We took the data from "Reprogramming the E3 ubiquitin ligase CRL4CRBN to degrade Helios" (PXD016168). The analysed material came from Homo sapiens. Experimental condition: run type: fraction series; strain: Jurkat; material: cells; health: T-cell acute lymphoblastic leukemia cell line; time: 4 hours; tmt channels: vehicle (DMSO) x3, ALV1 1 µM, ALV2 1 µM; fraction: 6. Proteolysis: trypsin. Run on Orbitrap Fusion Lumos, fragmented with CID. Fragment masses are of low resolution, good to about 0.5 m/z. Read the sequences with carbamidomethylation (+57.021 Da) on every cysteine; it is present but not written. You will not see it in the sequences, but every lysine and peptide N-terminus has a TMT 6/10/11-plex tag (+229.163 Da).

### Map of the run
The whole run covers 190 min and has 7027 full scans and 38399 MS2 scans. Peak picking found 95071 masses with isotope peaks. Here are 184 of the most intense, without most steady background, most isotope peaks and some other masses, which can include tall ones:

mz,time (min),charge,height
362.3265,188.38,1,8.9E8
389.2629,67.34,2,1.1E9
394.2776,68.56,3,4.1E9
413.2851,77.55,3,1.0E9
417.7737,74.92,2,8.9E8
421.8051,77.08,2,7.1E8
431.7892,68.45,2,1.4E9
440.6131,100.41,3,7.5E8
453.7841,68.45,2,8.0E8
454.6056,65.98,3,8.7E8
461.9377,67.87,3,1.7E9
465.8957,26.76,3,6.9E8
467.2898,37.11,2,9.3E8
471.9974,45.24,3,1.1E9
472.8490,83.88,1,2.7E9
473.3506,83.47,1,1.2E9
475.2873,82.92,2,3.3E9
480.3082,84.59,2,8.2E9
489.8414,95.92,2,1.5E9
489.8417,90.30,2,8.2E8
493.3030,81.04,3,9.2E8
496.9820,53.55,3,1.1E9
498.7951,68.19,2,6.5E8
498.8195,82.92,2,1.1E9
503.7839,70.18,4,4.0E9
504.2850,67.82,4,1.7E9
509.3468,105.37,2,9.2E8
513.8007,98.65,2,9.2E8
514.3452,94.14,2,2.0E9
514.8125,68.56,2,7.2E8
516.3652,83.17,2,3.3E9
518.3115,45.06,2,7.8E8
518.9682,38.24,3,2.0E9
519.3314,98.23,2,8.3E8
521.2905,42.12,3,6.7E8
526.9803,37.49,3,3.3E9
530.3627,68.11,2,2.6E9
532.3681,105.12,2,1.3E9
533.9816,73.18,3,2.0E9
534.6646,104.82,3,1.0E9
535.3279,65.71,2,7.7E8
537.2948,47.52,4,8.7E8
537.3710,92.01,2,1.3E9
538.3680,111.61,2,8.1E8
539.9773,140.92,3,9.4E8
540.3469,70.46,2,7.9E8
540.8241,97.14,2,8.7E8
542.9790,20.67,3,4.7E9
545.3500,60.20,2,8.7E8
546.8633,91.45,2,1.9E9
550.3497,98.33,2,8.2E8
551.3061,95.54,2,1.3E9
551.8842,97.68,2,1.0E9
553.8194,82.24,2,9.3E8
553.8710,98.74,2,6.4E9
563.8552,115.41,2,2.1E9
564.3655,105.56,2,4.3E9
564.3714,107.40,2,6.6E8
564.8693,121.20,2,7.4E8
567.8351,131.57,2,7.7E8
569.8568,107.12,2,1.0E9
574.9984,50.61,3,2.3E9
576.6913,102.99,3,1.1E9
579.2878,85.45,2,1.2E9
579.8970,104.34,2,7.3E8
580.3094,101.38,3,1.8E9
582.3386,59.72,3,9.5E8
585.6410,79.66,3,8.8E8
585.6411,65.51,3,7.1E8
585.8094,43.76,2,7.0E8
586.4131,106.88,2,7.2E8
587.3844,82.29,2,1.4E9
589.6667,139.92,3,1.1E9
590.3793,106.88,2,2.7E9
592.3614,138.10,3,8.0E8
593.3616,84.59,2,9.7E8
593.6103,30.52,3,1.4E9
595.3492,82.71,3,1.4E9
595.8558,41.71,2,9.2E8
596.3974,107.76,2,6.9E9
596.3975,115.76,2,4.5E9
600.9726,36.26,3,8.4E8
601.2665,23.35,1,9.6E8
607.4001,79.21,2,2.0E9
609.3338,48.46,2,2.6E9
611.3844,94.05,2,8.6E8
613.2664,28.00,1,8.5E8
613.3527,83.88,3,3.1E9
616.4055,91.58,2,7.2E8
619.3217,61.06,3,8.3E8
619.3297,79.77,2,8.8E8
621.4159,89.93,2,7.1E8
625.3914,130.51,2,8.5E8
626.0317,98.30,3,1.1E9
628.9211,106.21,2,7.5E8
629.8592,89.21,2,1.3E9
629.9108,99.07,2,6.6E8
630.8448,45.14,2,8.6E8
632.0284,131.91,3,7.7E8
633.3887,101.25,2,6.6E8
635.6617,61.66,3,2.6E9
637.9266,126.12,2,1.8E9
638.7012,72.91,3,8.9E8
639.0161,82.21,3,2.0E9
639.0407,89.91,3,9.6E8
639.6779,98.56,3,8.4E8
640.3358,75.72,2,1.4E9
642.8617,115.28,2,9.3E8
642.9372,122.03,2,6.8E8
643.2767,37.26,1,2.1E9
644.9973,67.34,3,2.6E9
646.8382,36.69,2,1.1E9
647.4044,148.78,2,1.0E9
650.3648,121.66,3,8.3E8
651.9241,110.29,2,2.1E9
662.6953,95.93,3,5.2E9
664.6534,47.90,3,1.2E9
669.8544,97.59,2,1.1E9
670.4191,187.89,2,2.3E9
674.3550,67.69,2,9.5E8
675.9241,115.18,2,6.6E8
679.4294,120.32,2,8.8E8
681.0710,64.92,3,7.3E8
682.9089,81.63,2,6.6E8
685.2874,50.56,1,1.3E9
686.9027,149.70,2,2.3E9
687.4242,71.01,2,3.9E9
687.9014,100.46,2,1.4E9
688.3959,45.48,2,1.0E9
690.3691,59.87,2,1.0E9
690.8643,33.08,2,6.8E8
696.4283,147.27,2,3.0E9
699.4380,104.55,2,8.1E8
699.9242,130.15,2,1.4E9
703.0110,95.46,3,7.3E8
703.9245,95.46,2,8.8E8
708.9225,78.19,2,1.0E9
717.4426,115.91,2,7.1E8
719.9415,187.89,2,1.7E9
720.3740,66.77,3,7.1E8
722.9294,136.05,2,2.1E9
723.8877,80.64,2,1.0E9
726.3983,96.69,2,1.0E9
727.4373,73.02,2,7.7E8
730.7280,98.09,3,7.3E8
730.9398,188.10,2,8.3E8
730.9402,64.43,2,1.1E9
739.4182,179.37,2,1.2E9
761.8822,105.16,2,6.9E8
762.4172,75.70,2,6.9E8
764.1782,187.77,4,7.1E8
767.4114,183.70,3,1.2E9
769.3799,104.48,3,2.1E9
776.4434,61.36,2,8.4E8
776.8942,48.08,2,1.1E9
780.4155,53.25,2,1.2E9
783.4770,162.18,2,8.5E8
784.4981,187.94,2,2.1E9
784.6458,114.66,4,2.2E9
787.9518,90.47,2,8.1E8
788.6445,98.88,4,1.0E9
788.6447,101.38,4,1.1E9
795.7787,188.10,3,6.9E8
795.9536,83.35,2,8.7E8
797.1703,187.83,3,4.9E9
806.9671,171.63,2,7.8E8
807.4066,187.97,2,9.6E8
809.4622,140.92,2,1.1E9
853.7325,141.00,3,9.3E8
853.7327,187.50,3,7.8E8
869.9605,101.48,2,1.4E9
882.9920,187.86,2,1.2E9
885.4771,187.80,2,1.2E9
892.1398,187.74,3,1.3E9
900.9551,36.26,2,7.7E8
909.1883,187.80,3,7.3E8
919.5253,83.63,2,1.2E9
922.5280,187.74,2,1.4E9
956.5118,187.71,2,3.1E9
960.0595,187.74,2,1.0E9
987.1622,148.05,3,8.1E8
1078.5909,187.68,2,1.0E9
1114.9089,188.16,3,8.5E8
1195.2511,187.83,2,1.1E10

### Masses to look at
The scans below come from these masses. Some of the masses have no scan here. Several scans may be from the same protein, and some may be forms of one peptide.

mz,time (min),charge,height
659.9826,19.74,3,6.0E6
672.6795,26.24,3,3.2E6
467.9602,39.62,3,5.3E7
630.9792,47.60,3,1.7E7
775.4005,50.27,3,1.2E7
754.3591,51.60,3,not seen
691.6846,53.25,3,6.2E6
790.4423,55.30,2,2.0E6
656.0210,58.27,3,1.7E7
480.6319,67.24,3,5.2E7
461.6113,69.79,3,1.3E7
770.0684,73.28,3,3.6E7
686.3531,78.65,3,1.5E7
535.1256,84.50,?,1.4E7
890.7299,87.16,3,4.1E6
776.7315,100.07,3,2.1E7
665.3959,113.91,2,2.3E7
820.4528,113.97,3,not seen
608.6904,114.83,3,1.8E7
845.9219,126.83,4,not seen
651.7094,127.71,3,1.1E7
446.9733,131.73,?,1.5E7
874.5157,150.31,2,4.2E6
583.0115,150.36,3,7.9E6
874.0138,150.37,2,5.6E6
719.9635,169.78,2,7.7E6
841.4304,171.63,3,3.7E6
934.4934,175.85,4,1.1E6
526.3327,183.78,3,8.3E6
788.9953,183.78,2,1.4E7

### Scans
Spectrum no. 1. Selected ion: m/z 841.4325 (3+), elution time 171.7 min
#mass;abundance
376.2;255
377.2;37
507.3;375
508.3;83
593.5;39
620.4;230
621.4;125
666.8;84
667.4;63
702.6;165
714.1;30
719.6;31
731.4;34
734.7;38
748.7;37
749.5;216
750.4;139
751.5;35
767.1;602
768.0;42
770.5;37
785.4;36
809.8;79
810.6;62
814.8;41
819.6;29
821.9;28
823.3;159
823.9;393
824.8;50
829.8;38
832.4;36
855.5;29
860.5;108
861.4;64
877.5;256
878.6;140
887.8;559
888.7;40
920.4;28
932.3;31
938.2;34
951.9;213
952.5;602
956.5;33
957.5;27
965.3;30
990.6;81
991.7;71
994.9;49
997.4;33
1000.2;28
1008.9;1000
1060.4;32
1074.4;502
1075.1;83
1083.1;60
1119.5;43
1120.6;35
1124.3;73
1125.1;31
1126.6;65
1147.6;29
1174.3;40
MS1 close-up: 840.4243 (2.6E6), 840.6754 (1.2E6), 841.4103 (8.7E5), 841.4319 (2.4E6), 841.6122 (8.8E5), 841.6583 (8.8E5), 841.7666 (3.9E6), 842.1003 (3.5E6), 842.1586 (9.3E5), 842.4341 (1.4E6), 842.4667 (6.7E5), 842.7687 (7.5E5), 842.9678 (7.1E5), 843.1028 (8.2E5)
Call: GHGGGFLTSCEAELQELMK - secure
Source protein: Centrosomal protein of 63 kDa (CEP63, Q96MT8)
Identified fragments:
| m/z | ion |
|---|---|
| 376.2 | y1 |
| 377.2 | y1 13C |
| 507.3 | y2 |
| 508.3 | y2 13C |
| 620.4 | y3 |
| 666.8 | b11 2+ |
| 702.6 | b12 2+ |
| 749.5 | y4 |
| 767.1 | b13 2+ |
| 823.3 | b14 2+ |
| 855.5 | b7 |
| 860.5 | y5-NH3 |
| 861.4 | y5-NH3 13C |
| 877.5 | y5 |
| 878.6 | y5 13C |
| 887.8 | b15 2+ |
| 951.9 | b16 2+ |
| 956.5 | b8 |
| 990.6 | y6 |
| 1008.9 | b17 2+ |
| 1074.4 | b18 2+ |

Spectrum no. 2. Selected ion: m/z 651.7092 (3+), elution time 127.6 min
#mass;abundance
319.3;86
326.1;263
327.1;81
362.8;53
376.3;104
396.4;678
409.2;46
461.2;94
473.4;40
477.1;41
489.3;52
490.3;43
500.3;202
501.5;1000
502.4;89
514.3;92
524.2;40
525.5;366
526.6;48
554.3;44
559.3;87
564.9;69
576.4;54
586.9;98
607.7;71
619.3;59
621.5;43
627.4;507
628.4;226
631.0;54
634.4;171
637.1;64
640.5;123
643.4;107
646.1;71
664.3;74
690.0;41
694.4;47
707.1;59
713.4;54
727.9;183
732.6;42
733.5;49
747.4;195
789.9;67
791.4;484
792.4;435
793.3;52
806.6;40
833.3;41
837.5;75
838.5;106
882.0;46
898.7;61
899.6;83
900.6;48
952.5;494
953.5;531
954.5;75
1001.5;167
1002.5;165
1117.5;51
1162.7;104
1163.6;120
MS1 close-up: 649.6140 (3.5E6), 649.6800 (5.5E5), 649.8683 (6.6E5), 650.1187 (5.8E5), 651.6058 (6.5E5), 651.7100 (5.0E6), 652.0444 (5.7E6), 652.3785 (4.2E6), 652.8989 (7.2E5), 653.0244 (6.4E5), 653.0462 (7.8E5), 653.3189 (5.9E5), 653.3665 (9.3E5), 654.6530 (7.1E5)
Call: AVNIPLDPLPGHPLRD - secure
Source protein: Zinc finger CCCH domain-containing protein 4 (ZC3H4, Q9UPT8)
Identified fragments:
| m/z | ion |
|---|---|
| 319.3 | y5 2+ |
| 396.4 | y7 2+ |
| 500.3 | y4 |
| 501.5 | y9 2+ |
| 514.3 | b3 |
| 525.5 | b8 2+ |
| 559.3 | y10 2+ |
| 619.3 | y5-H2O |
| 627.4 | b4 |
| 628.4 | b4 13C |
| 694.4 | y6 |
| 727.9 | b12 2+ |
| 791.4 | y7 |
| 837.5 | b6 |
| 952.5 | b7 |
| 1001.5 | y9 |
| 1162.7 | b9 |

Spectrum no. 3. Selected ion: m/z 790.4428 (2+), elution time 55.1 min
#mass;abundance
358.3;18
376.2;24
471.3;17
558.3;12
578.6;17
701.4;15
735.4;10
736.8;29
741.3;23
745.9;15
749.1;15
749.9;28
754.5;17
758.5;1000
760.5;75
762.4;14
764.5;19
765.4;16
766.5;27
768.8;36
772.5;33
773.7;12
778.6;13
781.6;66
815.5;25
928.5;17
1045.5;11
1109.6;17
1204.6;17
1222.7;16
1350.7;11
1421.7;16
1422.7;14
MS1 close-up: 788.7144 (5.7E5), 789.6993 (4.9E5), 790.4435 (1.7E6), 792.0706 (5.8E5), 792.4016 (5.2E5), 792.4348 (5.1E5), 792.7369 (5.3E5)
Call: QLSQELM[Oxidation]EK - probable
Source protein: Centrosomal protein of 63 kDa (CEP63, Q96MT8)
Identified fragments:
| m/z | ion |
|---|---|
| 376.2 | y1 |
| 781.6 | parent-H2O 2+ |
| 815.5 | b5 |
| 928.5 | b6 |

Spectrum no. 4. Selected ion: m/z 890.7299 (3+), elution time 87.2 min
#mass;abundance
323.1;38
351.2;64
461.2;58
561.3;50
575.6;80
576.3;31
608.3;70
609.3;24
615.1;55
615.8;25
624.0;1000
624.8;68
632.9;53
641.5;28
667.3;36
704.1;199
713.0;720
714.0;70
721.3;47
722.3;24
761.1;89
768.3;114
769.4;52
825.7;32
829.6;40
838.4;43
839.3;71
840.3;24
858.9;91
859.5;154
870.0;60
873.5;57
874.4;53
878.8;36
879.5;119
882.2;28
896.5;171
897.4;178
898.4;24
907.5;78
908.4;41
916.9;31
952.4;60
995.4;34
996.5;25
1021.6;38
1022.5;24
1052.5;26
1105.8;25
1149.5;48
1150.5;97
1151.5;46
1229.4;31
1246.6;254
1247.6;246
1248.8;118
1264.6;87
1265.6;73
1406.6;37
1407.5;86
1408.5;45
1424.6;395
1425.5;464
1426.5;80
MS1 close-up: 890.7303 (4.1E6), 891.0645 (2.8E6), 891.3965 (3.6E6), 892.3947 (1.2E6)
Call: MSICGENENCPPGVGACFGQTR - secure
Source protein: Cation-independent mannose-6-phosphate receptor (IGF2R, P11717)
Identified fragments:
| m/z | ion |
|---|---|
| 461.2 | y4 |
| 561.3 | b3 |
| 608.3 | y5 |
| 609.3 | y5 13C |
| 624.0 | y12 2+ |
| 704.1 | y13 2+ |
| 713.0 | b10 2+ |
| 721.3 | b4 |
| 722.3 | b4 13C |
| 761.1 | y14 2+ or b11 2+ |
| 768.3 | y6 |
| 769.4 | y6 13C |
| 838.4 | b13 2+ |
| 839.3 | y7 |
| 840.3 | y7 13C |
| 896.5 | y8 |
| 995.4 | y9 |
| 996.5 | y9 13C |
| 1021.6 | b7 |
| 1022.5 | b7 13C |
| 1052.5 | y10 |
| 1149.5 | y11 |
| 1150.5 | b8 |
| 1151.5 | b8 13C |
| 1246.6 | y12 or b9-H2O |
| 1264.6 | b9 |
| 1265.6 | b9 13C |
| 1406.6 | y13 |
| 1407.5 | b10-NH3 |
| 1408.5 | b10-NH3 13C |
| 1424.6 | b10 |

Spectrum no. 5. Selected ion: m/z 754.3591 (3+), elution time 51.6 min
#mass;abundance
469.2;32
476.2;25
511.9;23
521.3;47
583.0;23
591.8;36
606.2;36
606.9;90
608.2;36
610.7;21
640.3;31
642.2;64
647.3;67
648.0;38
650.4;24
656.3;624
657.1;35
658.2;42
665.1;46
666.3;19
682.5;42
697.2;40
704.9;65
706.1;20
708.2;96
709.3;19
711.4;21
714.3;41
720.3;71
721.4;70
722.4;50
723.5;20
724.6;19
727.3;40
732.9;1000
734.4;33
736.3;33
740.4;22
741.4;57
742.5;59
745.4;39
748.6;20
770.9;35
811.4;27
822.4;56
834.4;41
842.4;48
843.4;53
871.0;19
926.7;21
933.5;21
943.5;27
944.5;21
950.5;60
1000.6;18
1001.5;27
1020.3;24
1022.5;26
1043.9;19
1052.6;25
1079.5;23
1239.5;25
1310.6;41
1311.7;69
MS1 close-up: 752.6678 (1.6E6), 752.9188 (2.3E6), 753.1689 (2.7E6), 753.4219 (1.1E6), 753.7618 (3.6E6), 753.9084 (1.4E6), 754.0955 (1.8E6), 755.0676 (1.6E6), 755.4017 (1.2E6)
Call: SWHTPLACEQATECSVR - secure
Source protein: Cation-independent mannose-6-phosphate receptor (IGF2R, P11717)
Identified fragments:
| m/z | ion |
|---|---|
| 521.3 | y4 |
| 591.8 | b8 2+ |
| 640.3 | b3 |
| 650.4 | y5 |
| 720.3 | b10 2+ |
| 734.4 | y6-NH3 |
| 741.4 | b4 |
| 811.4 | y14 2+ |
| 822.4 | y7 |
| 950.5 | y8 |
| 1022.5 | b7 |
| 1079.5 | y9 |
| 1239.5 | y10 |
| 1310.6 | y11 |
| 1311.7 | b9 |

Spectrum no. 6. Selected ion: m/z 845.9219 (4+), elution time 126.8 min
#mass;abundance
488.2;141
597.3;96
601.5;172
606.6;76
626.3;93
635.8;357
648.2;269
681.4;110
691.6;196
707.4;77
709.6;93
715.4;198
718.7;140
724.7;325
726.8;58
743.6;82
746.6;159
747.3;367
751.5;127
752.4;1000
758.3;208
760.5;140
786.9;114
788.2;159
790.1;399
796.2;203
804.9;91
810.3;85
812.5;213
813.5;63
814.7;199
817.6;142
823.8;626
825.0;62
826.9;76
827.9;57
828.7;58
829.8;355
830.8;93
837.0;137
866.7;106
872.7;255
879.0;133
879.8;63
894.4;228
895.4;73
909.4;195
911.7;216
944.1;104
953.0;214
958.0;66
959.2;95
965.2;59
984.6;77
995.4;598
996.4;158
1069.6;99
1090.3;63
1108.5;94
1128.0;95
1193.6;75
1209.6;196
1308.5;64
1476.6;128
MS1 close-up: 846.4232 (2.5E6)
Call: EEAGKLDFCDGHSPAVTITFVCPSER - secure
Source protein: Cation-independent mannose-6-phosphate receptor (IGF2R, P11717)
Identified fragments:
| m/z | ion |
|---|---|
| 488.2 | y4 or b2 |
| 601.5 | b7 2+ |
| 635.8 | b13 3+ |
| 648.2 | y5 |
| 724.7 | b16 3+ |
| 747.3 | y6 |
| 796.2 | b18 3+ |
| 812.5 | b10 2+ |
| 829.8 | b19 3+ |
| 894.4 | y7 |
| 895.4 | y7 13C |
| 909.4 | b12 2+ |
| 944.1 | b13-H2O 2+ |
| 953.0 | b13 2+ |
| 995.4 | y8 |
| 996.4 | y8 13C |
| 1069.6 | b6-NH3 or b25 3+ |
| 1108.5 | y9 |
| 1128.0 | b17-H2O 2+ |
| 1193.6 | b18 2+ |
| 1209.6 | y10 |
| 1308.5 | y11 |
| 1476.6 | y13 |

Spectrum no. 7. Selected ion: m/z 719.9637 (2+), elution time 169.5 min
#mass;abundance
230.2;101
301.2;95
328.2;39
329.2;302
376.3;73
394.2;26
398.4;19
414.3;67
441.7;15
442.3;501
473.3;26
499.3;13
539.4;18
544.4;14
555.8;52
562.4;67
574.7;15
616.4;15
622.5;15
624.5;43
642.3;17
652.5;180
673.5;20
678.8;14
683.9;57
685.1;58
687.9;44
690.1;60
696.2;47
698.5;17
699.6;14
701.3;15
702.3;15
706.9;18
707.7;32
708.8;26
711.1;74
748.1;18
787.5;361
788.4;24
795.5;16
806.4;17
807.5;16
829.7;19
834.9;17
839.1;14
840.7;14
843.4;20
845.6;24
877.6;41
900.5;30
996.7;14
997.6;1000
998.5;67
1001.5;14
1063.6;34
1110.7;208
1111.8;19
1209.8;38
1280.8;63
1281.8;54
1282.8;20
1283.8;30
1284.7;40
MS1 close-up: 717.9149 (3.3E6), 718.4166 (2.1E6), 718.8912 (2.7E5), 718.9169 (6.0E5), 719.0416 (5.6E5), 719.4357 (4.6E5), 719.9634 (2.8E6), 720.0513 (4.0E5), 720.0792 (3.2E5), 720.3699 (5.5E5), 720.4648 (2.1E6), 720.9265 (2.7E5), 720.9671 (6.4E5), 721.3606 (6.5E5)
Call: VIPLPQWK - secure
Source protein: SAGA-associated factor 29 (SGF29, Q96ES7)
Identified fragments:
| m/z | ion |
|---|---|
| 301.2 | a1 |
| 329.2 | b1 |
| 376.3 | y1 |
| 394.2 | y4 2+ |
| 414.3 | a2 |
| 442.3 | b2 |
| 555.8 | y7 2+ |
| 562.4 | y2 |
| 624.5 | a4 |
| 652.5 | b4 |
| 711.1 | parent-H2O 2+ |
| 787.5 | y4 |
| 788.4 | y4 13C |
| 877.6 | b6 |
| 900.5 | y5 |
| 997.6 | y6 |
| 998.5 | y6 13C |
| 1063.6 | b7 |
| 1110.7 | y7 |
| 1111.8 | y7 13C |

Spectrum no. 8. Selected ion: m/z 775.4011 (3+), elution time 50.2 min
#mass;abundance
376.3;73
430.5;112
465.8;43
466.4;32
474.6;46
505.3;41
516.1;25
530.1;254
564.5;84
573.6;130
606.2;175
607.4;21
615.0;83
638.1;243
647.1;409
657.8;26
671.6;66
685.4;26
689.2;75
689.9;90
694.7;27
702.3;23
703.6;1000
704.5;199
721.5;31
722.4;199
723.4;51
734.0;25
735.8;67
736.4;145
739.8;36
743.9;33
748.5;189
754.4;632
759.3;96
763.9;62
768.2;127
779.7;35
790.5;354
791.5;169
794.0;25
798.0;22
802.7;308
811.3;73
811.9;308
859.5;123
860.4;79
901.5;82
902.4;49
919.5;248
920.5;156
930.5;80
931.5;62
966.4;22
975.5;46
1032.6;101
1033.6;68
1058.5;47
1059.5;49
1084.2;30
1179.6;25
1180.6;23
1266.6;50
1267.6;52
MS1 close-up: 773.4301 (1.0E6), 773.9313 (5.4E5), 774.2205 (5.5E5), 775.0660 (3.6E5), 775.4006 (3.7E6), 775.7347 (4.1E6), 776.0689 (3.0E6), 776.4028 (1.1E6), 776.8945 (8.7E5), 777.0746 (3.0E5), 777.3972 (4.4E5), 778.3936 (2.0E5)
Call: LSYEHAQSM[Oxidation]IESPTEK - secure
Source protein: DIS3-like exonuclease 2 (DIS3L2, Q8IYB7)
Identified fragments:
| m/z | ion |
|---|---|
| 376.3 | y1 |
| 430.5 | b5 2+ or b2 |
| 465.8 | b6 2+ |
| 505.3 | y2 |
| 530.1 | b7 2+ |
| 564.5 | b8-H2O 2+ |
| 573.6 | b8 2+ |
| 647.1 | b9 2+ |
| 685.4 | y4-H2O |
| 703.6 | b10 2+ |
| 722.4 | b4 |
| 723.4 | b4 13C |
| 759.3 | b11-NH3 2+ or b11-H2O 2+ |
| 768.2 | b11 2+ |
| 790.5 | y5 |
| 791.5 | y5 13C |
| 859.5 | b5 |
| 860.4 | b5 13C |
| 901.5 | y6-H2O or b14-H2O 2+ |
| 919.5 | y6 |
| 920.5 | y6 13C |
| 930.5 | b6 |
| 1032.6 | y7 |
| 1033.6 | y7 13C |
| 1058.5 | b7 |
| 1179.6 | y8 |
| 1180.6 | y8 13C |
| 1266.6 | y9 |

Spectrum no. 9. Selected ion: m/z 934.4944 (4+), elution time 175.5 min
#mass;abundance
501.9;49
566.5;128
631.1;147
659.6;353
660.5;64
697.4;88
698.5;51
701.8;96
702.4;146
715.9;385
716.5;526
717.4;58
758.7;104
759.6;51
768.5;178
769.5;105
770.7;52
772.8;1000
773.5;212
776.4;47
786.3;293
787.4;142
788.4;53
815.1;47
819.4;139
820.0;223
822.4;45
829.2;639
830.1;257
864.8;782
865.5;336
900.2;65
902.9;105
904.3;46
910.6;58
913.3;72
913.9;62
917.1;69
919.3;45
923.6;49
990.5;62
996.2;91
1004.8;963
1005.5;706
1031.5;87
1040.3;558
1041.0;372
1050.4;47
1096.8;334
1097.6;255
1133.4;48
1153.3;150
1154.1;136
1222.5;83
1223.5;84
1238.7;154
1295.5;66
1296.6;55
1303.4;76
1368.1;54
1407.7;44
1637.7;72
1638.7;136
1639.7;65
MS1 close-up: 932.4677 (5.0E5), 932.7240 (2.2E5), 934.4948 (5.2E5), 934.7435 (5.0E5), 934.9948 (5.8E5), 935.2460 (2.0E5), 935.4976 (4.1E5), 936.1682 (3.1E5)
Call: LSPVAAPHEEGLLLAPSSVPSGTPFQHPPWGSSR - secure
Source protein: Isoform 3 of Bromo adjacent homology domain-containing 1 protein (BAHD1, Q8TBE0-3) (or a close relative)
Identified fragments:
| m/z | ion |
|---|---|
| 501.9 | b8 2+ |
| 566.5 | b9 2+ |
| 631.1 | b10 2+ |
| 659.6 | b11 2+ |
| 697.4 | b5 |
| 698.5 | b5 13C |
| 715.9 | b12 2+ |
| 768.5 | b6 |
| 769.5 | b6 13C |
| 772.8 | b13 2+ |
| 786.3 | y7 |
| 787.4 | y7 13C |
| 819.4 | y15 2+ |
| 829.2 | b14 2+ |
| 864.8 | b15 2+ |
| 865.5 | b7 |
| 913.3 | b16 2+ |
| 1004.8 | y19 2+ |
| 1040.3 | y20 2+ |
| 1096.8 | y21 2+ |
| 1153.3 | y22 2+ |
| 1295.5 | y11 |
| 1296.6 | y11 13C |
| 1637.7 | y15 |

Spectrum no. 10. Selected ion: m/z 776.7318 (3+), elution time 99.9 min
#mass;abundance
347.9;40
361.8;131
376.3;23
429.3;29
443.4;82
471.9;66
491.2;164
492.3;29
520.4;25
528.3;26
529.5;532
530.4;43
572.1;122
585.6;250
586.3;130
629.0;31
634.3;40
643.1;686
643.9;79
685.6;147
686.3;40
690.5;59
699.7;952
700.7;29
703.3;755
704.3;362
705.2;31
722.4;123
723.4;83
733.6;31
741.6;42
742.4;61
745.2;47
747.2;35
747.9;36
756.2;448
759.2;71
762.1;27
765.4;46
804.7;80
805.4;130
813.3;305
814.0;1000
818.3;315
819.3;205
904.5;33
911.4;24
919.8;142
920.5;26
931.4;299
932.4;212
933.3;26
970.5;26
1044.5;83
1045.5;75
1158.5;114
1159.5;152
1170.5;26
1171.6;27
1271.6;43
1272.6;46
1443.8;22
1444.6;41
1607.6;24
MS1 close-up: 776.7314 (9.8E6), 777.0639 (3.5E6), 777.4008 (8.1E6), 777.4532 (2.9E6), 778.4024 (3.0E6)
Call: ANLGHYGDINLLDPDTSQR - secure
Source protein: Zinc finger protein 507 (ZNF507, Q8TCN5)
Identified fragments:
| m/z | ion |
|---|---|
| 361.8 | b5 2+ |
| 443.4 | b6 2+ |
| 471.9 | b7 2+ |
| 491.2 | y4 |
| 492.3 | y4 13C |
| 528.3 | b3 |
| 529.5 | b8 2+ |
| 585.6 | b9 2+ |
| 643.1 | b10 2+ |
| 686.3 | y6-NH3 |
| 690.5 | b11-H2O 2+ |
| 699.7 | b11 2+ |
| 703.3 | y6 |
| 704.3 | y6 13C |
| 722.4 | b5 |
| 756.2 | b12 2+ |
| 813.3 | b13 2+ |
| 818.3 | y7 |
| 819.3 | y7 13C |
| 919.8 | b15 2+ |
| 931.4 | y8 |
| 932.4 | y8 13C |
| 1044.5 | y9 |
| 1158.5 | y10 |
| 1170.5 | b9 |
| 1271.6 | y11 |
| 1443.8 | y13 |

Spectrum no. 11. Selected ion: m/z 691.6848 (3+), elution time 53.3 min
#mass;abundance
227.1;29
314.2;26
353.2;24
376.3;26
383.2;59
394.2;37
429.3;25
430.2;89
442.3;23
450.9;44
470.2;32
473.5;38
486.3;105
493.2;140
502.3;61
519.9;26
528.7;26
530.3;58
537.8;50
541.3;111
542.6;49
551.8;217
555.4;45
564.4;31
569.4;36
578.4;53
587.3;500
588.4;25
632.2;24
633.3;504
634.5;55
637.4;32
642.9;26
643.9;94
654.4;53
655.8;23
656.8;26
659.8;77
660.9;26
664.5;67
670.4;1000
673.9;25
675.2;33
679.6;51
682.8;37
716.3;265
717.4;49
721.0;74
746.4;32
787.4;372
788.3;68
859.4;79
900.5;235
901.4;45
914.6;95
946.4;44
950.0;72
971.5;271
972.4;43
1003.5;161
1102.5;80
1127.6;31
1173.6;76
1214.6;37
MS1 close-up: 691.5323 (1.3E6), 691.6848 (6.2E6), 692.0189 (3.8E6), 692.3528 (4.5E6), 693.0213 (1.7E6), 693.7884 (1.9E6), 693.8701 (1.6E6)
Call: AQGM[Oxidation]PESGVALAEGFHAR - secure
Source protein: Mitofusin-1 (MFN1, Q8IWA4)
Identified fragments:
| m/z | ion |
|---|---|
| 383.2 | y3 |
| 394.2 | y7 2+ |
| 429.3 | b2 |
| 430.2 | b6 2+ |
| 486.3 | b3 or y9 2+ |
| 530.3 | y4 |
| 551.8 | b9 2+ |
| 564.4 | y11 2+ |
| 587.3 | y5 |
| 588.4 | y5 13C |
| 633.3 | b4 |
| 634.5 | b4 13C |
| 643.9 | b11 2+ |
| 670.4 | b12-H2O 2+ |
| 716.3 | y6 |
| 717.4 | y6 13C |
| 721.0 | y14 2+ |
| 787.4 | y7 |
| 788.3 | y7 13C |
| 859.4 | b6 |
| 900.5 | y8 |
| 901.4 | y8 13C |
| 914.6 | b16 2+ |
| 946.4 | b7 |
| 950.0 | b17 2+ |
| 971.5 | y9 |
| 972.4 | y9 13C |
| 1003.5 | b8 |
| 1102.5 | b9 |
| 1127.6 | y11 |
| 1173.6 | b10 |
| 1214.6 | y12 |

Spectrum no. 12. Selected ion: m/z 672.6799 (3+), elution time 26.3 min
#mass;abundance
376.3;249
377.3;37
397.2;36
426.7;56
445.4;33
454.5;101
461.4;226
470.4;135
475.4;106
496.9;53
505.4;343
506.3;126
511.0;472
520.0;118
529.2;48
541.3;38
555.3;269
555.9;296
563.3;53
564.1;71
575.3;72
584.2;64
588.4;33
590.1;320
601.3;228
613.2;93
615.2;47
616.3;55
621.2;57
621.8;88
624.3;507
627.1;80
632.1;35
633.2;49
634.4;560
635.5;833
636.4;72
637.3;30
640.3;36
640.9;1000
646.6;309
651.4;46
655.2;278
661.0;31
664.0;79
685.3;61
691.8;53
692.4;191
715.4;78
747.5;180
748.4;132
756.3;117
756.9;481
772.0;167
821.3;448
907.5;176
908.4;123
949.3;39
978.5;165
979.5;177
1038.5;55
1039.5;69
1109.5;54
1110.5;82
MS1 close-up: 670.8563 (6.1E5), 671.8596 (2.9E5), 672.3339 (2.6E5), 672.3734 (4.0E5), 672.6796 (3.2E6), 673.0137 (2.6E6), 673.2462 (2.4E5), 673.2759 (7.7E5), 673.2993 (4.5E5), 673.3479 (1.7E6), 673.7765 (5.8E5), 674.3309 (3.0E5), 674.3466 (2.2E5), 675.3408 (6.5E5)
Call: HQDQNSVACIEEK - secure
Source protein: Isoform 3 of Bromo adjacent homology domain-containing 1 protein (BAHD1, Q8TBE0-3) (or a close relative)
Identified fragments:
| m/z | ion |
|---|---|
| 376.3 | y1 |
| 377.3 | y1 13C |
| 426.7 | b5 2+ |
| 454.5 | y5 2+ |
| 461.4 | b6-H2O 2+ |
| 470.4 | b6 2+ |
| 505.4 | y2 |
| 506.3 | y2 13C |
| 511.0 | b7-H2O 2+ |
| 520.0 | b7 2+ |
| 555.3 | b8 2+ |
| 616.3 | y3-H2O |
| 634.4 | y3 |
| 635.5 | b9 2+ |
| 691.8 | b10 2+ |
| 747.5 | y4 |
| 756.3 | b11 2+ |
| 821.3 | b12 2+ |
| 907.5 | y5 |
| 908.4 | y5 13C |
| 978.5 | y6 |
| 1038.5 | b7 |
| 1109.5 | b8 |

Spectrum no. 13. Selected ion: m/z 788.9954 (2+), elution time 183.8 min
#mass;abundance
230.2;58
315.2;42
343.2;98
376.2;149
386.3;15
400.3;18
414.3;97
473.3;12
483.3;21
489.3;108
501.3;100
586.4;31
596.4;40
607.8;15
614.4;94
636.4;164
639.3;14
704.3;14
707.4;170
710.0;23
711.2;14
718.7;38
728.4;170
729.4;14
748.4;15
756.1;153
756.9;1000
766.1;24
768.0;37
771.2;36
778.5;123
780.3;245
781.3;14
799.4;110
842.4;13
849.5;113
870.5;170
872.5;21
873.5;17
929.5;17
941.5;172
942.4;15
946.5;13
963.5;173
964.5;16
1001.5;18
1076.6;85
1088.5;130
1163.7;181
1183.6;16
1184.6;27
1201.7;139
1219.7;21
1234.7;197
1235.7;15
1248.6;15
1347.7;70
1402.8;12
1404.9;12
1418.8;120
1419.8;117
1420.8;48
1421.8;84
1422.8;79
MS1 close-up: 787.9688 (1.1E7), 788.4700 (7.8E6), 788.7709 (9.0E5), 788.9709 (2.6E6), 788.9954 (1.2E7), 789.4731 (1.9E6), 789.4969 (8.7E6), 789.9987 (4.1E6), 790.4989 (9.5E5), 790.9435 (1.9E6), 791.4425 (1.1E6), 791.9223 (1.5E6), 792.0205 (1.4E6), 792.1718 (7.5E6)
Call: LASLNAAAFLK - secure
Source protein: Isoform 3 of Bromo adjacent homology domain-containing 1 protein (BAHD1, Q8TBE0-3) (or a close relative)
Identified fragments:
| m/z | ion |
|---|---|
| 315.2 | a1 |
| 343.2 | b1 |
| 376.2 | y1 |
| 414.3 | b2 |
| 473.3 | a3 |
| 483.3 | b3-H2O |
| 489.3 | y2 |
| 501.3 | b3 |
| 586.4 | a4 |
| 596.4 | b4-H2O |
| 614.4 | b4 |
| 636.4 | y3 |
| 707.4 | y4 |
| 728.4 | b5 |
| 729.4 | b5 13C |
| 778.5 | y5 |
| 780.3 | parent-H2O 2+ |
| 799.4 | b6 |
| 849.5 | y6 |
| 870.5 | b7 |
| 941.5 | b8 |
| 942.4 | b8 13C |
| 963.5 | y7 |
| 964.5 | y7 13C |
| 1076.6 | y8 |
| 1088.5 | b9 |
| 1163.7 | y9 |
| 1184.6 | b10-NH3 |
| 1201.7 | b10 |
| 1234.7 | y10 |
| 1235.7 | y10 13C |

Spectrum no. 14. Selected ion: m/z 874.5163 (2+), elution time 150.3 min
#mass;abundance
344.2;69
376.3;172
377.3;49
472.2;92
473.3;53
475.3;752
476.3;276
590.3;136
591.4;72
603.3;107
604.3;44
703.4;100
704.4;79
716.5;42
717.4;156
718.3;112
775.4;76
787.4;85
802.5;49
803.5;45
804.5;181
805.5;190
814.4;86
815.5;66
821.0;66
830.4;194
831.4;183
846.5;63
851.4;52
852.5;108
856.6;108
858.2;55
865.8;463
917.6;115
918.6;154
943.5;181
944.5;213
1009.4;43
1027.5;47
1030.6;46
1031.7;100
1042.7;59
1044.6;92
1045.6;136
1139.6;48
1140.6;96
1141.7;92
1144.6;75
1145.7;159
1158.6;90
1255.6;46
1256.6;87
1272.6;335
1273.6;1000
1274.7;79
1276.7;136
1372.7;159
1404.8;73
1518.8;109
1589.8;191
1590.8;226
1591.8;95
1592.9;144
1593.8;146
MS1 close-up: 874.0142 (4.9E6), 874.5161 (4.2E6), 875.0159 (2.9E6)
Call: NQMN[Deamidated]LLTLDVK - favoured / NQMNLLTLDVK via the M+1 peak - outside chance
Source protein: Mitofusin-1 (MFN1, Q8IWA4)
Identified fragments (best match):
| m/z | ion |
|---|---|
| 344.2 | b1 |
| 376.3 | y1 |
| 377.3 | y1 13C |
| 472.2 | b2 |
| 475.3 | y2 |
| 476.3 | y2 13C |
| 590.3 | y3 |
| 603.3 | b3 |
| 604.3 | b3 13C |
| 703.4 | y4 |
| 718.3 | b4 |
| 787.4 | y5-NH3 |
| 804.5 | y5 |
| 814.4 | b5-NH3 |
| 831.4 | b5 |
| 865.8 | parent-H2O 2+ |
| 917.6 | y6 |
| 944.5 | b6 |
| 1027.5 | b7-H2O |
| 1030.6 | y7 |
| 1045.6 | b7 |
| 1140.6 | b8-H2O |
| 1145.7 | y8 |
| 1158.6 | b8 |
| 1255.6 | b9-H2O |
| 1256.6 | b9-NH3 |
| 1273.6 | b9 |
| 1274.7 | b9 13C |
| 1276.7 | y9 |
| 1372.7 | b10 |
| 1404.8 | y10 |

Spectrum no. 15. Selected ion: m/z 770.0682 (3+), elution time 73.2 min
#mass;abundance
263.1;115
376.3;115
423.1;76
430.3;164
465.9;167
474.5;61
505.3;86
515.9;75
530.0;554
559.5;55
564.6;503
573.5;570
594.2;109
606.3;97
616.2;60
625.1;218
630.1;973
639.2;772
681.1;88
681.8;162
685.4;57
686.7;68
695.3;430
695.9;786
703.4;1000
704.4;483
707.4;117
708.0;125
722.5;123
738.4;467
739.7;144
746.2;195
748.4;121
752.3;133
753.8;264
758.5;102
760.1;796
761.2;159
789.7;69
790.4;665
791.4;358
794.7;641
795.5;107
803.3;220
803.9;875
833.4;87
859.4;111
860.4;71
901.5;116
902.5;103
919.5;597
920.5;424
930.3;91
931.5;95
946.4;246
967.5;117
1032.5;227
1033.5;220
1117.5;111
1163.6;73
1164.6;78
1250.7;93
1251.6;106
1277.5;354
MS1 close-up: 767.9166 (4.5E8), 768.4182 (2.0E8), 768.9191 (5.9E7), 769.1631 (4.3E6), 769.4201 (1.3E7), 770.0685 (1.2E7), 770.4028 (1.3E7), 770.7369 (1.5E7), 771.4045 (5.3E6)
Relative to scan 8, the neutral mass is about 16.00 Da lighter. Shared peaks include scan 8's b6, b6 2+, b8 2+, y1, y2, y5, y6 and y7. Moved by the same mass, divided by the ion's charge: that scan's b9 2+ to 639.2, b10 2+ to 695.3, b11 2+ to 760.1, y8 to 1163.6, y9 to 1250.7.
Call: LSYEHAQSMIESPTEK - secure
Source protein: DIS3-like exonuclease 2 (DIS3L2, Q8IYB7)
Identified fragments:
| m/z | ion |
|---|---|
| 376.3 | y1 |
| 430.3 | b2 or b5 2+ |
| 465.9 | b6 2+ |
| 505.3 | y2 |
| 530.0 | b7 2+ or y12 3+ |
| 573.5 | b8 2+ |
| 606.3 | y3 |
| 639.2 | b9 2+ |
| 681.1 | y10-H2O 2+ |
| 685.4 | y4-H2O |
| 695.3 | b10 2+ |
| 703.4 | y4 |
| 704.4 | y4 13C |
| 722.5 | b4 |
| 760.1 | b11 2+ |
| 790.4 | y5 |
| 791.4 | y5 13C |
| 803.3 | b12 2+ |
| 859.4 | b5 |
| 860.4 | b5 13C |
| 901.5 | y6-H2O |
| 919.5 | y6 |
| 920.5 | y6 13C |
| 930.3 | b6 |
| 1032.5 | y7 |
| 1163.6 | y8 |
| 1250.7 | y9 |

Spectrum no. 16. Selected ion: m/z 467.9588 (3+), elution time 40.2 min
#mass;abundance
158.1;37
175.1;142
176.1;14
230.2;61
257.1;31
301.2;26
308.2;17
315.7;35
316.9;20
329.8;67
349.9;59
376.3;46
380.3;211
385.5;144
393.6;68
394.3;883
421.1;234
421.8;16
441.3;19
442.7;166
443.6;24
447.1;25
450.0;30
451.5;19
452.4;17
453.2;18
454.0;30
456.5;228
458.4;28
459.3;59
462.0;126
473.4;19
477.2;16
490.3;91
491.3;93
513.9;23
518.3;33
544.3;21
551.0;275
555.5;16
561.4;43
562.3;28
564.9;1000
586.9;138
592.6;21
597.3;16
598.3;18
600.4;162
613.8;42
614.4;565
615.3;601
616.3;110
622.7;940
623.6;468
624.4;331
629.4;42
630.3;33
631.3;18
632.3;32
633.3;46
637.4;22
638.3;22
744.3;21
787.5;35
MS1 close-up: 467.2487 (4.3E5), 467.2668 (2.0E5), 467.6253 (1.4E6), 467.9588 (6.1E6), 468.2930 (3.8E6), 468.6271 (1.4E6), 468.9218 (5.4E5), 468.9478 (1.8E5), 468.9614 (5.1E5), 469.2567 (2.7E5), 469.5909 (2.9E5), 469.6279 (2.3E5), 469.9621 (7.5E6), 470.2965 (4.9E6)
Call: AKEPPFVR - secure
Source protein: Zinc finger CCCH domain-containing protein 4 (ZC3H4, Q9UPT8)
Identified fragments:
| m/z | ion |
|---|---|
| 158.1 | y1-NH3 |
| 175.1 | y1 |
| 257.1 | y2-NH3 |
| 301.2 | b1 |
| 394.3 | b3 2+ |
| 421.1 | y3 |
| 442.7 | b4 2+ |
| 462.0 | parent-H2O 3+ |
| 491.3 | b5 2+ |
| 518.3 | y4 |
| 564.9 | b6 2+ |
| 614.4 | b7 2+ |
| 615.3 | y5 |
| 616.3 | y5 13C |
| 744.3 | y6 |
| 787.5 | b3 |

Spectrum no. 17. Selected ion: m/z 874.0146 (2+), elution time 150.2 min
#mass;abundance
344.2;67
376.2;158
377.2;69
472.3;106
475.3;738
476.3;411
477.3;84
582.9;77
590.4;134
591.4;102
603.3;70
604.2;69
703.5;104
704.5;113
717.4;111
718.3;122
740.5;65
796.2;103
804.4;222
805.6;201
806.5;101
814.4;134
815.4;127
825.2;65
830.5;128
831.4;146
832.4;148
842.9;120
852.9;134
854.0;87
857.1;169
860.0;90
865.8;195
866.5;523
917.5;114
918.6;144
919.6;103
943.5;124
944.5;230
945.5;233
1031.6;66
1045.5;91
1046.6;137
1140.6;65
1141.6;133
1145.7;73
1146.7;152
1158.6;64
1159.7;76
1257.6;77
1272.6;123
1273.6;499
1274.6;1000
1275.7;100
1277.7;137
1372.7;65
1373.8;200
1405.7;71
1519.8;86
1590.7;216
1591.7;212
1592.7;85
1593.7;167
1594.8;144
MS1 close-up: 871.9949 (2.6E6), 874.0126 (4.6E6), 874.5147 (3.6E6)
Call: NQMNLLTLDVK - secure
Source protein: Mitofusin-1 (MFN1, Q8IWA4)
Identified fragments:
| m/z | ion |
|---|---|
| 344.2 | b1 |
| 376.2 | y1 |
| 472.3 | b2 |
| 475.3 | y2 |
| 590.4 | y3 |
| 603.3 | b3 |
| 703.5 | y4 |
| 717.4 | b4 |
| 804.4 | y5 |
| 830.5 | b5 |
| 917.5 | y6 |
| 943.5 | b6 |
| 1140.6 | b8-NH3 |
| 1257.6 | y9-H2O |
| 1272.6 | b9 |

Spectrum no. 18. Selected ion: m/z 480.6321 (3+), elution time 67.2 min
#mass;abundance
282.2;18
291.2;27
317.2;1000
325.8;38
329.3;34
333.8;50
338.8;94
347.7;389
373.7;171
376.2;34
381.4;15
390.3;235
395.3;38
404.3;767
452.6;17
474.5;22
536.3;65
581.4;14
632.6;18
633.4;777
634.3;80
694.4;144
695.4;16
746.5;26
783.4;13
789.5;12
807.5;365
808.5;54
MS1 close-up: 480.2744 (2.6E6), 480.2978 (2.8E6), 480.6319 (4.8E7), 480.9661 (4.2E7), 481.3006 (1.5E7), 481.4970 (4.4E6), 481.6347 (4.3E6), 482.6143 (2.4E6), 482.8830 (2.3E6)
Call: LHTLIPCK - secure
Source protein: Mitofusin-1 (MFN1, Q8IWA4)
Identified fragments:
| m/z | ion |
|---|---|
| 291.2 | b3 2+ |
| 317.2 | y3 2+ |
| 338.8 | b4-H2O 2+ |
| 347.7 | b4 2+ |
| 373.7 | y4 2+ |
| 376.2 | y1 |
| 395.3 | b5-H2O 2+ |
| 404.3 | b5 2+ |
| 536.3 | y2 |
| 581.4 | b3 |
| 633.4 | y3 |
| 634.3 | y3 13C |
| 694.4 | b4 |
| 695.4 | b4 13C |
| 746.5 | y4 |
| 807.5 | b5 |
| 808.5 | b5 13C |

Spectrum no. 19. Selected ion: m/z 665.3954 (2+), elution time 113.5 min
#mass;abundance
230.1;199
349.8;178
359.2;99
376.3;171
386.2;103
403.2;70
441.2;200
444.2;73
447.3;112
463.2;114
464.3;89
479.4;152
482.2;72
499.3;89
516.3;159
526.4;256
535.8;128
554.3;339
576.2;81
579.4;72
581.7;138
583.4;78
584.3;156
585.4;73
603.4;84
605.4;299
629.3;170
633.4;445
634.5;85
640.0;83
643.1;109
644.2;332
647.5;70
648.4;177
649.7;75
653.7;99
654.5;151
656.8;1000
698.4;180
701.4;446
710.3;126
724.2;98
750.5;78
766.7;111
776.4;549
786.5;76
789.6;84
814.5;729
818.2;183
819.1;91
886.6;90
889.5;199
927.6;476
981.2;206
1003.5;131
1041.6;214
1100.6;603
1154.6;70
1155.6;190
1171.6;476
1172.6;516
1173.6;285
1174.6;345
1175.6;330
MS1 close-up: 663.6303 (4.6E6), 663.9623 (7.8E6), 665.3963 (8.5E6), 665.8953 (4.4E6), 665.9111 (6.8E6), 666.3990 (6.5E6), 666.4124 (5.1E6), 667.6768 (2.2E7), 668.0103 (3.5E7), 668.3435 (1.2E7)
Call: PNIFILNNR - secure
Source protein: Mitofusin-1 (MFN1, Q8IWA4) (or a close relative)
Identified fragments:
| m/z | ion |
|---|---|
| 386.2 | y3-NH3 |
| 403.2 | y3 |
| 441.2 | b2 |
| 516.3 | y4 |
| 526.4 | a3 |
| 554.3 | b3 |
| 629.3 | y5 |
| 656.8 | parent-H2O 2+ |
| 701.4 | b4 |
| 776.4 | y6 |
| 786.5 | a5 |
| 814.5 | b5 |
| 889.5 | y7 |
| 927.6 | b6 |
| 1003.5 | y8 |
| 1041.6 | b7 |
| 1155.6 | b8 |

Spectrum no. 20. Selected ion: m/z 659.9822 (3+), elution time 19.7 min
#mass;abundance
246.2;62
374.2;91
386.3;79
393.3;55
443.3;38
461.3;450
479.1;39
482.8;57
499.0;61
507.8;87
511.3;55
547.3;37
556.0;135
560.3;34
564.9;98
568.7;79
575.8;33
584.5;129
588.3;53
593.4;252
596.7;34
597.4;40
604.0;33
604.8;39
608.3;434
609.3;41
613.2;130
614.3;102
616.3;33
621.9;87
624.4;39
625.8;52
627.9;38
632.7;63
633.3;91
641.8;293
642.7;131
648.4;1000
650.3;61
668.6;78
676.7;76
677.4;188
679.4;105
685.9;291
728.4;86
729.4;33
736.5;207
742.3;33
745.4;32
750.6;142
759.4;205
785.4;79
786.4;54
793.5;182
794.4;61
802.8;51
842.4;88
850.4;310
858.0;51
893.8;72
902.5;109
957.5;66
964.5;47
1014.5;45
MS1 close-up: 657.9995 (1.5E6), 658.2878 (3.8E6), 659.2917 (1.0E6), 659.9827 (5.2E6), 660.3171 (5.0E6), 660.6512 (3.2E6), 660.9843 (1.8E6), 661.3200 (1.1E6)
Call: GVGGNNGGN[Deamidated]GNGGGAFSQAR - probable
Source protein: Transcription factor Sp1 (SP1, P08047)
Identified fragments:
| m/z | ion |
|---|---|
| 246.2 | y2 |
| 374.2 | y3 |
| 386.3 | b2 |
| 461.3 | y4 |
| 482.8 | y10 2+ |
| 507.8 | b10 2+ |
| 511.3 | y11 2+ |
| 556.0 | b11-H2O 2+ |
| 564.9 | b11 2+ |
| 568.7 | y12 2+ |
| 584.5 | b12-H2O 2+ |
| 593.4 | b12 2+ |
| 608.3 | y5 |
| 609.3 | y5 13C |
| 621.9 | b13 2+ |
| 625.8 | y14 2+ |
| 641.8 | b14-H2O 2+ or b14-NH3 2+ |
| 650.3 | b14 2+ |
| 679.4 | y6 |
| 685.9 | b15 2+ |
| 728.4 | b6 |
| 729.4 | b6 13C |
| 736.5 | y7 |
| 750.6 | b16-H2O 2+ |
| 759.4 | b16 2+ or y17-H2O 2+ |
| 785.4 | b7 |
| 793.5 | y8 |
| 794.4 | y8 13C |
| 842.4 | b8 |
| 850.4 | y9 |
| 902.5 | b19 2+ |
| 957.5 | b9 |
| 964.5 | y10 |
| 1014.5 | b10 |

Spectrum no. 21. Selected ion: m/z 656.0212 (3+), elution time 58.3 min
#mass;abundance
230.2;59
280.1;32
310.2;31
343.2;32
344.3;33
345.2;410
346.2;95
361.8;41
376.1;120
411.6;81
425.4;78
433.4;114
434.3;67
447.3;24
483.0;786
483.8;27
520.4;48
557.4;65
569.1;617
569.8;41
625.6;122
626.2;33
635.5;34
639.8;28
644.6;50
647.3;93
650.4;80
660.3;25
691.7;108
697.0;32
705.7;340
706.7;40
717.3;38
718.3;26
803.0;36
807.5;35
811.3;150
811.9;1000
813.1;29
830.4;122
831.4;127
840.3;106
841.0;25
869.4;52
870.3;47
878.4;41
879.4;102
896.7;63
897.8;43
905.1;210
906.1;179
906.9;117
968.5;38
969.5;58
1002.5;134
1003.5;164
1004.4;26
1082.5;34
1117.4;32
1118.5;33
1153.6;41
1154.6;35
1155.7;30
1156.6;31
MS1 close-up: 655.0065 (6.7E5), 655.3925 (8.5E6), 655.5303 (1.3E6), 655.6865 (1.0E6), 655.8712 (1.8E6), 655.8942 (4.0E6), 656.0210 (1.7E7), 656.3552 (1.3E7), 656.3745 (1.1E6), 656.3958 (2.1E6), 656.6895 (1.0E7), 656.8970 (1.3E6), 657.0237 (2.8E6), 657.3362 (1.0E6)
Call: KYVDGDLCPDGIR - secure
Source protein: Cation-independent mannose-6-phosphate receptor (IGF2R, P11717)
Identified fragments:
| m/z | ion |
|---|---|
| 345.2 | y3 |
| 376.1 | b2 2+ |
| 483.0 | b4 2+ |
| 557.4 | y5 |
| 569.1 | b6 2+ |
| 625.6 | b7 2+ |
| 650.4 | parent-H2O 3+ |
| 705.7 | b8 2+ |
| 717.3 | y6 |
| 811.3 | b10 2+ |
| 830.4 | y7 |
| 840.3 | b11 2+ |
| 896.7 | b12 2+ |
| 1002.5 | y9 |
| 1003.5 | b5-H2O |
| 1004.4 | b5-H2O 13C |
| 1117.4 | y10 |

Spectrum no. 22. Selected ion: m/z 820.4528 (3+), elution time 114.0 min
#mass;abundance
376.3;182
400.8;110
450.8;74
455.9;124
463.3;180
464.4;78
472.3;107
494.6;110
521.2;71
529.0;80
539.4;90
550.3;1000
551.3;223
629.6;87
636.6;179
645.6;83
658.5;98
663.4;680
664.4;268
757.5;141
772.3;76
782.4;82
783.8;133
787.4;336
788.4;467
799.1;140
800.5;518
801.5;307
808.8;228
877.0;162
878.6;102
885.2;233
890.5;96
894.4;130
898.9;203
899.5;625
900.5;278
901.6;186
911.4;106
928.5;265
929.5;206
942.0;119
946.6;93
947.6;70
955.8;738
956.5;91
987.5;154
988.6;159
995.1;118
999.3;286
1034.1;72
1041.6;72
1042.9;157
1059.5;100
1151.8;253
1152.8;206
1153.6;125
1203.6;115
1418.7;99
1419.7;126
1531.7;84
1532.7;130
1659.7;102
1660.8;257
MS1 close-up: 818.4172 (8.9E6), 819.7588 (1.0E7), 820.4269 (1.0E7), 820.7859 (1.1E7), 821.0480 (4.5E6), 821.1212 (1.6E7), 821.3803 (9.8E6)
Call: LESVELSSQSEIQHLSSK - secure
Source protein: Centrosomal protein of 63 kDa (CEP63, Q96MT8)
Identified fragments:
| m/z | ion |
|---|---|
| 376.3 | y1 |
| 400.8 | y5 2+ |
| 450.8 | b6 2+ |
| 463.3 | y2 |
| 464.4 | y2 13C |
| 472.3 | b2 |
| 521.2 | y7 2+ |
| 550.3 | y3 |
| 551.3 | y3 13C |
| 629.6 | y9 2+ |
| 645.6 | b10 2+ |
| 658.5 | b4 |
| 663.4 | y4 |
| 664.4 | y4 13C |
| 757.5 | b12-H2O 2+ |
| 782.4 | y5-H2O |
| 787.4 | b5 |
| 800.5 | y5 |
| 801.5 | y5 13C |
| 898.9 | b14 2+ |
| 928.5 | y6 |
| 942.0 | y15-H2O 2+ |
| 946.6 | b15-H2O 2+ |
| 955.8 | b15 2+ |
| 987.5 | b7 |
| 999.3 | b16 2+ |
| 1041.6 | y7 |
| 1042.9 | b17 2+ |
| 1059.5 | y17 2+ |
| 1418.7 | b11 |
| 1531.7 | b12 |
| 1659.7 | b13 |

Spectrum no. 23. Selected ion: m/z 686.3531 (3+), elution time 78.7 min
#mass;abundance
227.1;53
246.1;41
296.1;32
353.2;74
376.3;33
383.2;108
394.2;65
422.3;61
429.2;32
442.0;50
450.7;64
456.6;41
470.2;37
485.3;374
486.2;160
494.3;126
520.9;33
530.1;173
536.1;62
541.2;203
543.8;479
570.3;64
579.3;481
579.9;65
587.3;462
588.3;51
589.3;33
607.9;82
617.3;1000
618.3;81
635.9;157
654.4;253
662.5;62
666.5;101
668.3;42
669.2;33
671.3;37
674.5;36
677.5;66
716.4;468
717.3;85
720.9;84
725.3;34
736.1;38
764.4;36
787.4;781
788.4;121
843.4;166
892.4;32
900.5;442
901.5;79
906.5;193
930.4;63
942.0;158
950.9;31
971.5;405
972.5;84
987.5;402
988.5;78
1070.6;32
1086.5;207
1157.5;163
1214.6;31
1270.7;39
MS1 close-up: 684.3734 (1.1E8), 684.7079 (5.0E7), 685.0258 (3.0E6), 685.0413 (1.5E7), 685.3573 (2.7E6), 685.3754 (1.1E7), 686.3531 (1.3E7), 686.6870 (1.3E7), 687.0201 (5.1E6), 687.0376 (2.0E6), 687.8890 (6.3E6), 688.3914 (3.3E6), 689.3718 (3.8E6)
Relative to scan 11, the neutral mass is about 16.00 Da lighter. Recurring here: that scan's y5, y6, y7, y7 2+, y8, y9, y12 and y14 2+. Moved by the same mass: scan 11's b4 to 617.3, b6 to 843.4, b7 to 930.4, b8 to 987.5, b9 to 1086.5.
Call: AQGMPESGVALAEGFHAR - secure
Source protein: Mitofusin-1 (MFN1, Q8IWA4)
Identified fragments:
| m/z | ion |
|---|---|
| 246.1 | y2 |
| 383.2 | y3 |
| 394.2 | y7 2+ |
| 429.2 | b2 |
| 450.7 | y8 2+ |
| 494.3 | b8 2+ |
| 536.1 | y10 2+ |
| 543.8 | b9 2+ or y16 3+ |
| 579.3 | b10 2+ |
| 587.3 | y5 |
| 588.3 | y5 13C |
| 607.9 | y12 2+ |
| 617.3 | b4 |
| 618.3 | b4 13C |
| 635.9 | b11 2+ |
| 662.5 | b12-H2O 2+ |
| 671.3 | b12 2+ |
| 716.4 | y6 |
| 717.3 | y6 13C |
| 720.9 | y14 2+ |
| 764.4 | b14 2+ |
| 787.4 | y7 |
| 788.4 | y7 13C |
| 843.4 | b6 |
| 900.5 | y8 |
| 901.5 | y8 13C |
| 906.5 | b16 2+ |
| 930.4 | b7 |
| 942.0 | b17 2+ |
| 971.5 | y9 |
| 972.5 | y9 13C |
| 987.5 | b8 |
| 988.5 | b8 13C |
| 1070.6 | y10 |
| 1086.5 | b9 |
| 1157.5 | b10 |
| 1214.6 | y12 |
| 1270.7 | b11 |

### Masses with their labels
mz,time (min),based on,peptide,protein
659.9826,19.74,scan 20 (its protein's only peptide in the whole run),GVGGNNGGN[Deamidated]GNGGGAFSQAR,SP1 (rests on one peptide)
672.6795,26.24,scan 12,HQDQNSVACIEEK,BAHD1 (or a close relative)
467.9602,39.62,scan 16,AKEPPFVR,ZC3H4
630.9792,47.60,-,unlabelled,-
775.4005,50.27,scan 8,LSYEHAQSM[Oxidation]IESPTEK,DIS3L2
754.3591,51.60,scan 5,SWHTPLACEQATECSVR,IGF2R
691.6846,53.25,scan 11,AQGM[Oxidation]PESGVALAEGFHAR,MFN1
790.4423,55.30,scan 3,QLSQELM[Oxidation]EK,CEP63
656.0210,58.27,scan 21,KYVDGDLCPDGIR,IGF2R
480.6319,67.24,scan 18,LHTLIPCK,MFN1
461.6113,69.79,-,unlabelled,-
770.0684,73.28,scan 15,LSYEHAQSMIESPTEK,DIS3L2
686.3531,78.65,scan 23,AQGMPESGVALAEGFHAR,MFN1
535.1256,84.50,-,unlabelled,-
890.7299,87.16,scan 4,MSICGENENCPPGVGACFGQTR,IGF2R
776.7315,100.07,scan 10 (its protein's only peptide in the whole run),ANLGHYGDINLLDPDTSQR,ZNF507 (rests on one peptide)
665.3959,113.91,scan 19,PNIFILNNR,MFN1 (or a close relative)
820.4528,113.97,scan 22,LESVELSSQSEIQHLSSK,CEP63
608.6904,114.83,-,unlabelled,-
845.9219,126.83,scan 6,EEAGKLDFCDGHSPAVTITFVCPSER,IGF2R
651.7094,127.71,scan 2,AVNIPLDPLPGHPLRD,ZC3H4
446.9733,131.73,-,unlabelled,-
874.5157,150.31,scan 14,NQMN[Deamidated]LLTLDVK (uncertain),MFN1
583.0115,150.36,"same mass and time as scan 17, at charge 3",NQMNLLTLDVK,MFN1
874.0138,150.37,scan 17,NQMNLLTLDVK,MFN1
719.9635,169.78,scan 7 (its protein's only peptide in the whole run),VIPLPQWK,SGF29 (rests on one peptide)
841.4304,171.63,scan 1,GHGGGFLTSCEAELQELMK,CEP63
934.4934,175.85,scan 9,LSPVAAPHEEGLLLAPSSVPSGTPFQHPPWGSSR,BAHD1 (or a close relative)
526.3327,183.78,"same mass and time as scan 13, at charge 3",LASLNAAAFLK,BAHD1 (or a close relative)
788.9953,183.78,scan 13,LASLNAAAFLK,BAHD1 (or a close relative)

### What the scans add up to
- Scans 1, 3 and 22: 3 peptides of Centrosomal protein of 63 kDa (CEP63, Q96MT8). These scans cover residues 12-30, 195-212 and 366-374 of its 703 residues.
- Scans 2 and 16: 2 peptides of Zinc finger CCCH domain-containing protein 4 (ZC3H4, Q9UPT8). These scans cover residues 936-951 and 1185-1192 of its 1303 residues.
- Scans 4, 5, 6 and 21: 4 peptides of Cation-independent mannose-6-phosphate receptor (IGF2R, P11717). These scans cover residues 267-292, 1454-1466, 1550-1571 and 1639-1655 of its 2491 residues.
- Scans 9, 12 and 13: 3 peptides of Isoform 3 of Bromo adjacent homology domain-containing 1 protein (BAHD1, Q8TBE0-3). These scans cover residues 204-214, 404-437 and 692-704 of its 777 residues. Each could also come from a close relative.
- Scans 11, 14, 17, 18, 19 and 23: 4 peptides of Mitofusin-1 (MFN1, Q8IWA4). These scans cover residues 230-238, 296-313, 385-395 and 492-499 of its 741 residues. 1 of the peptides could also come from a close relative.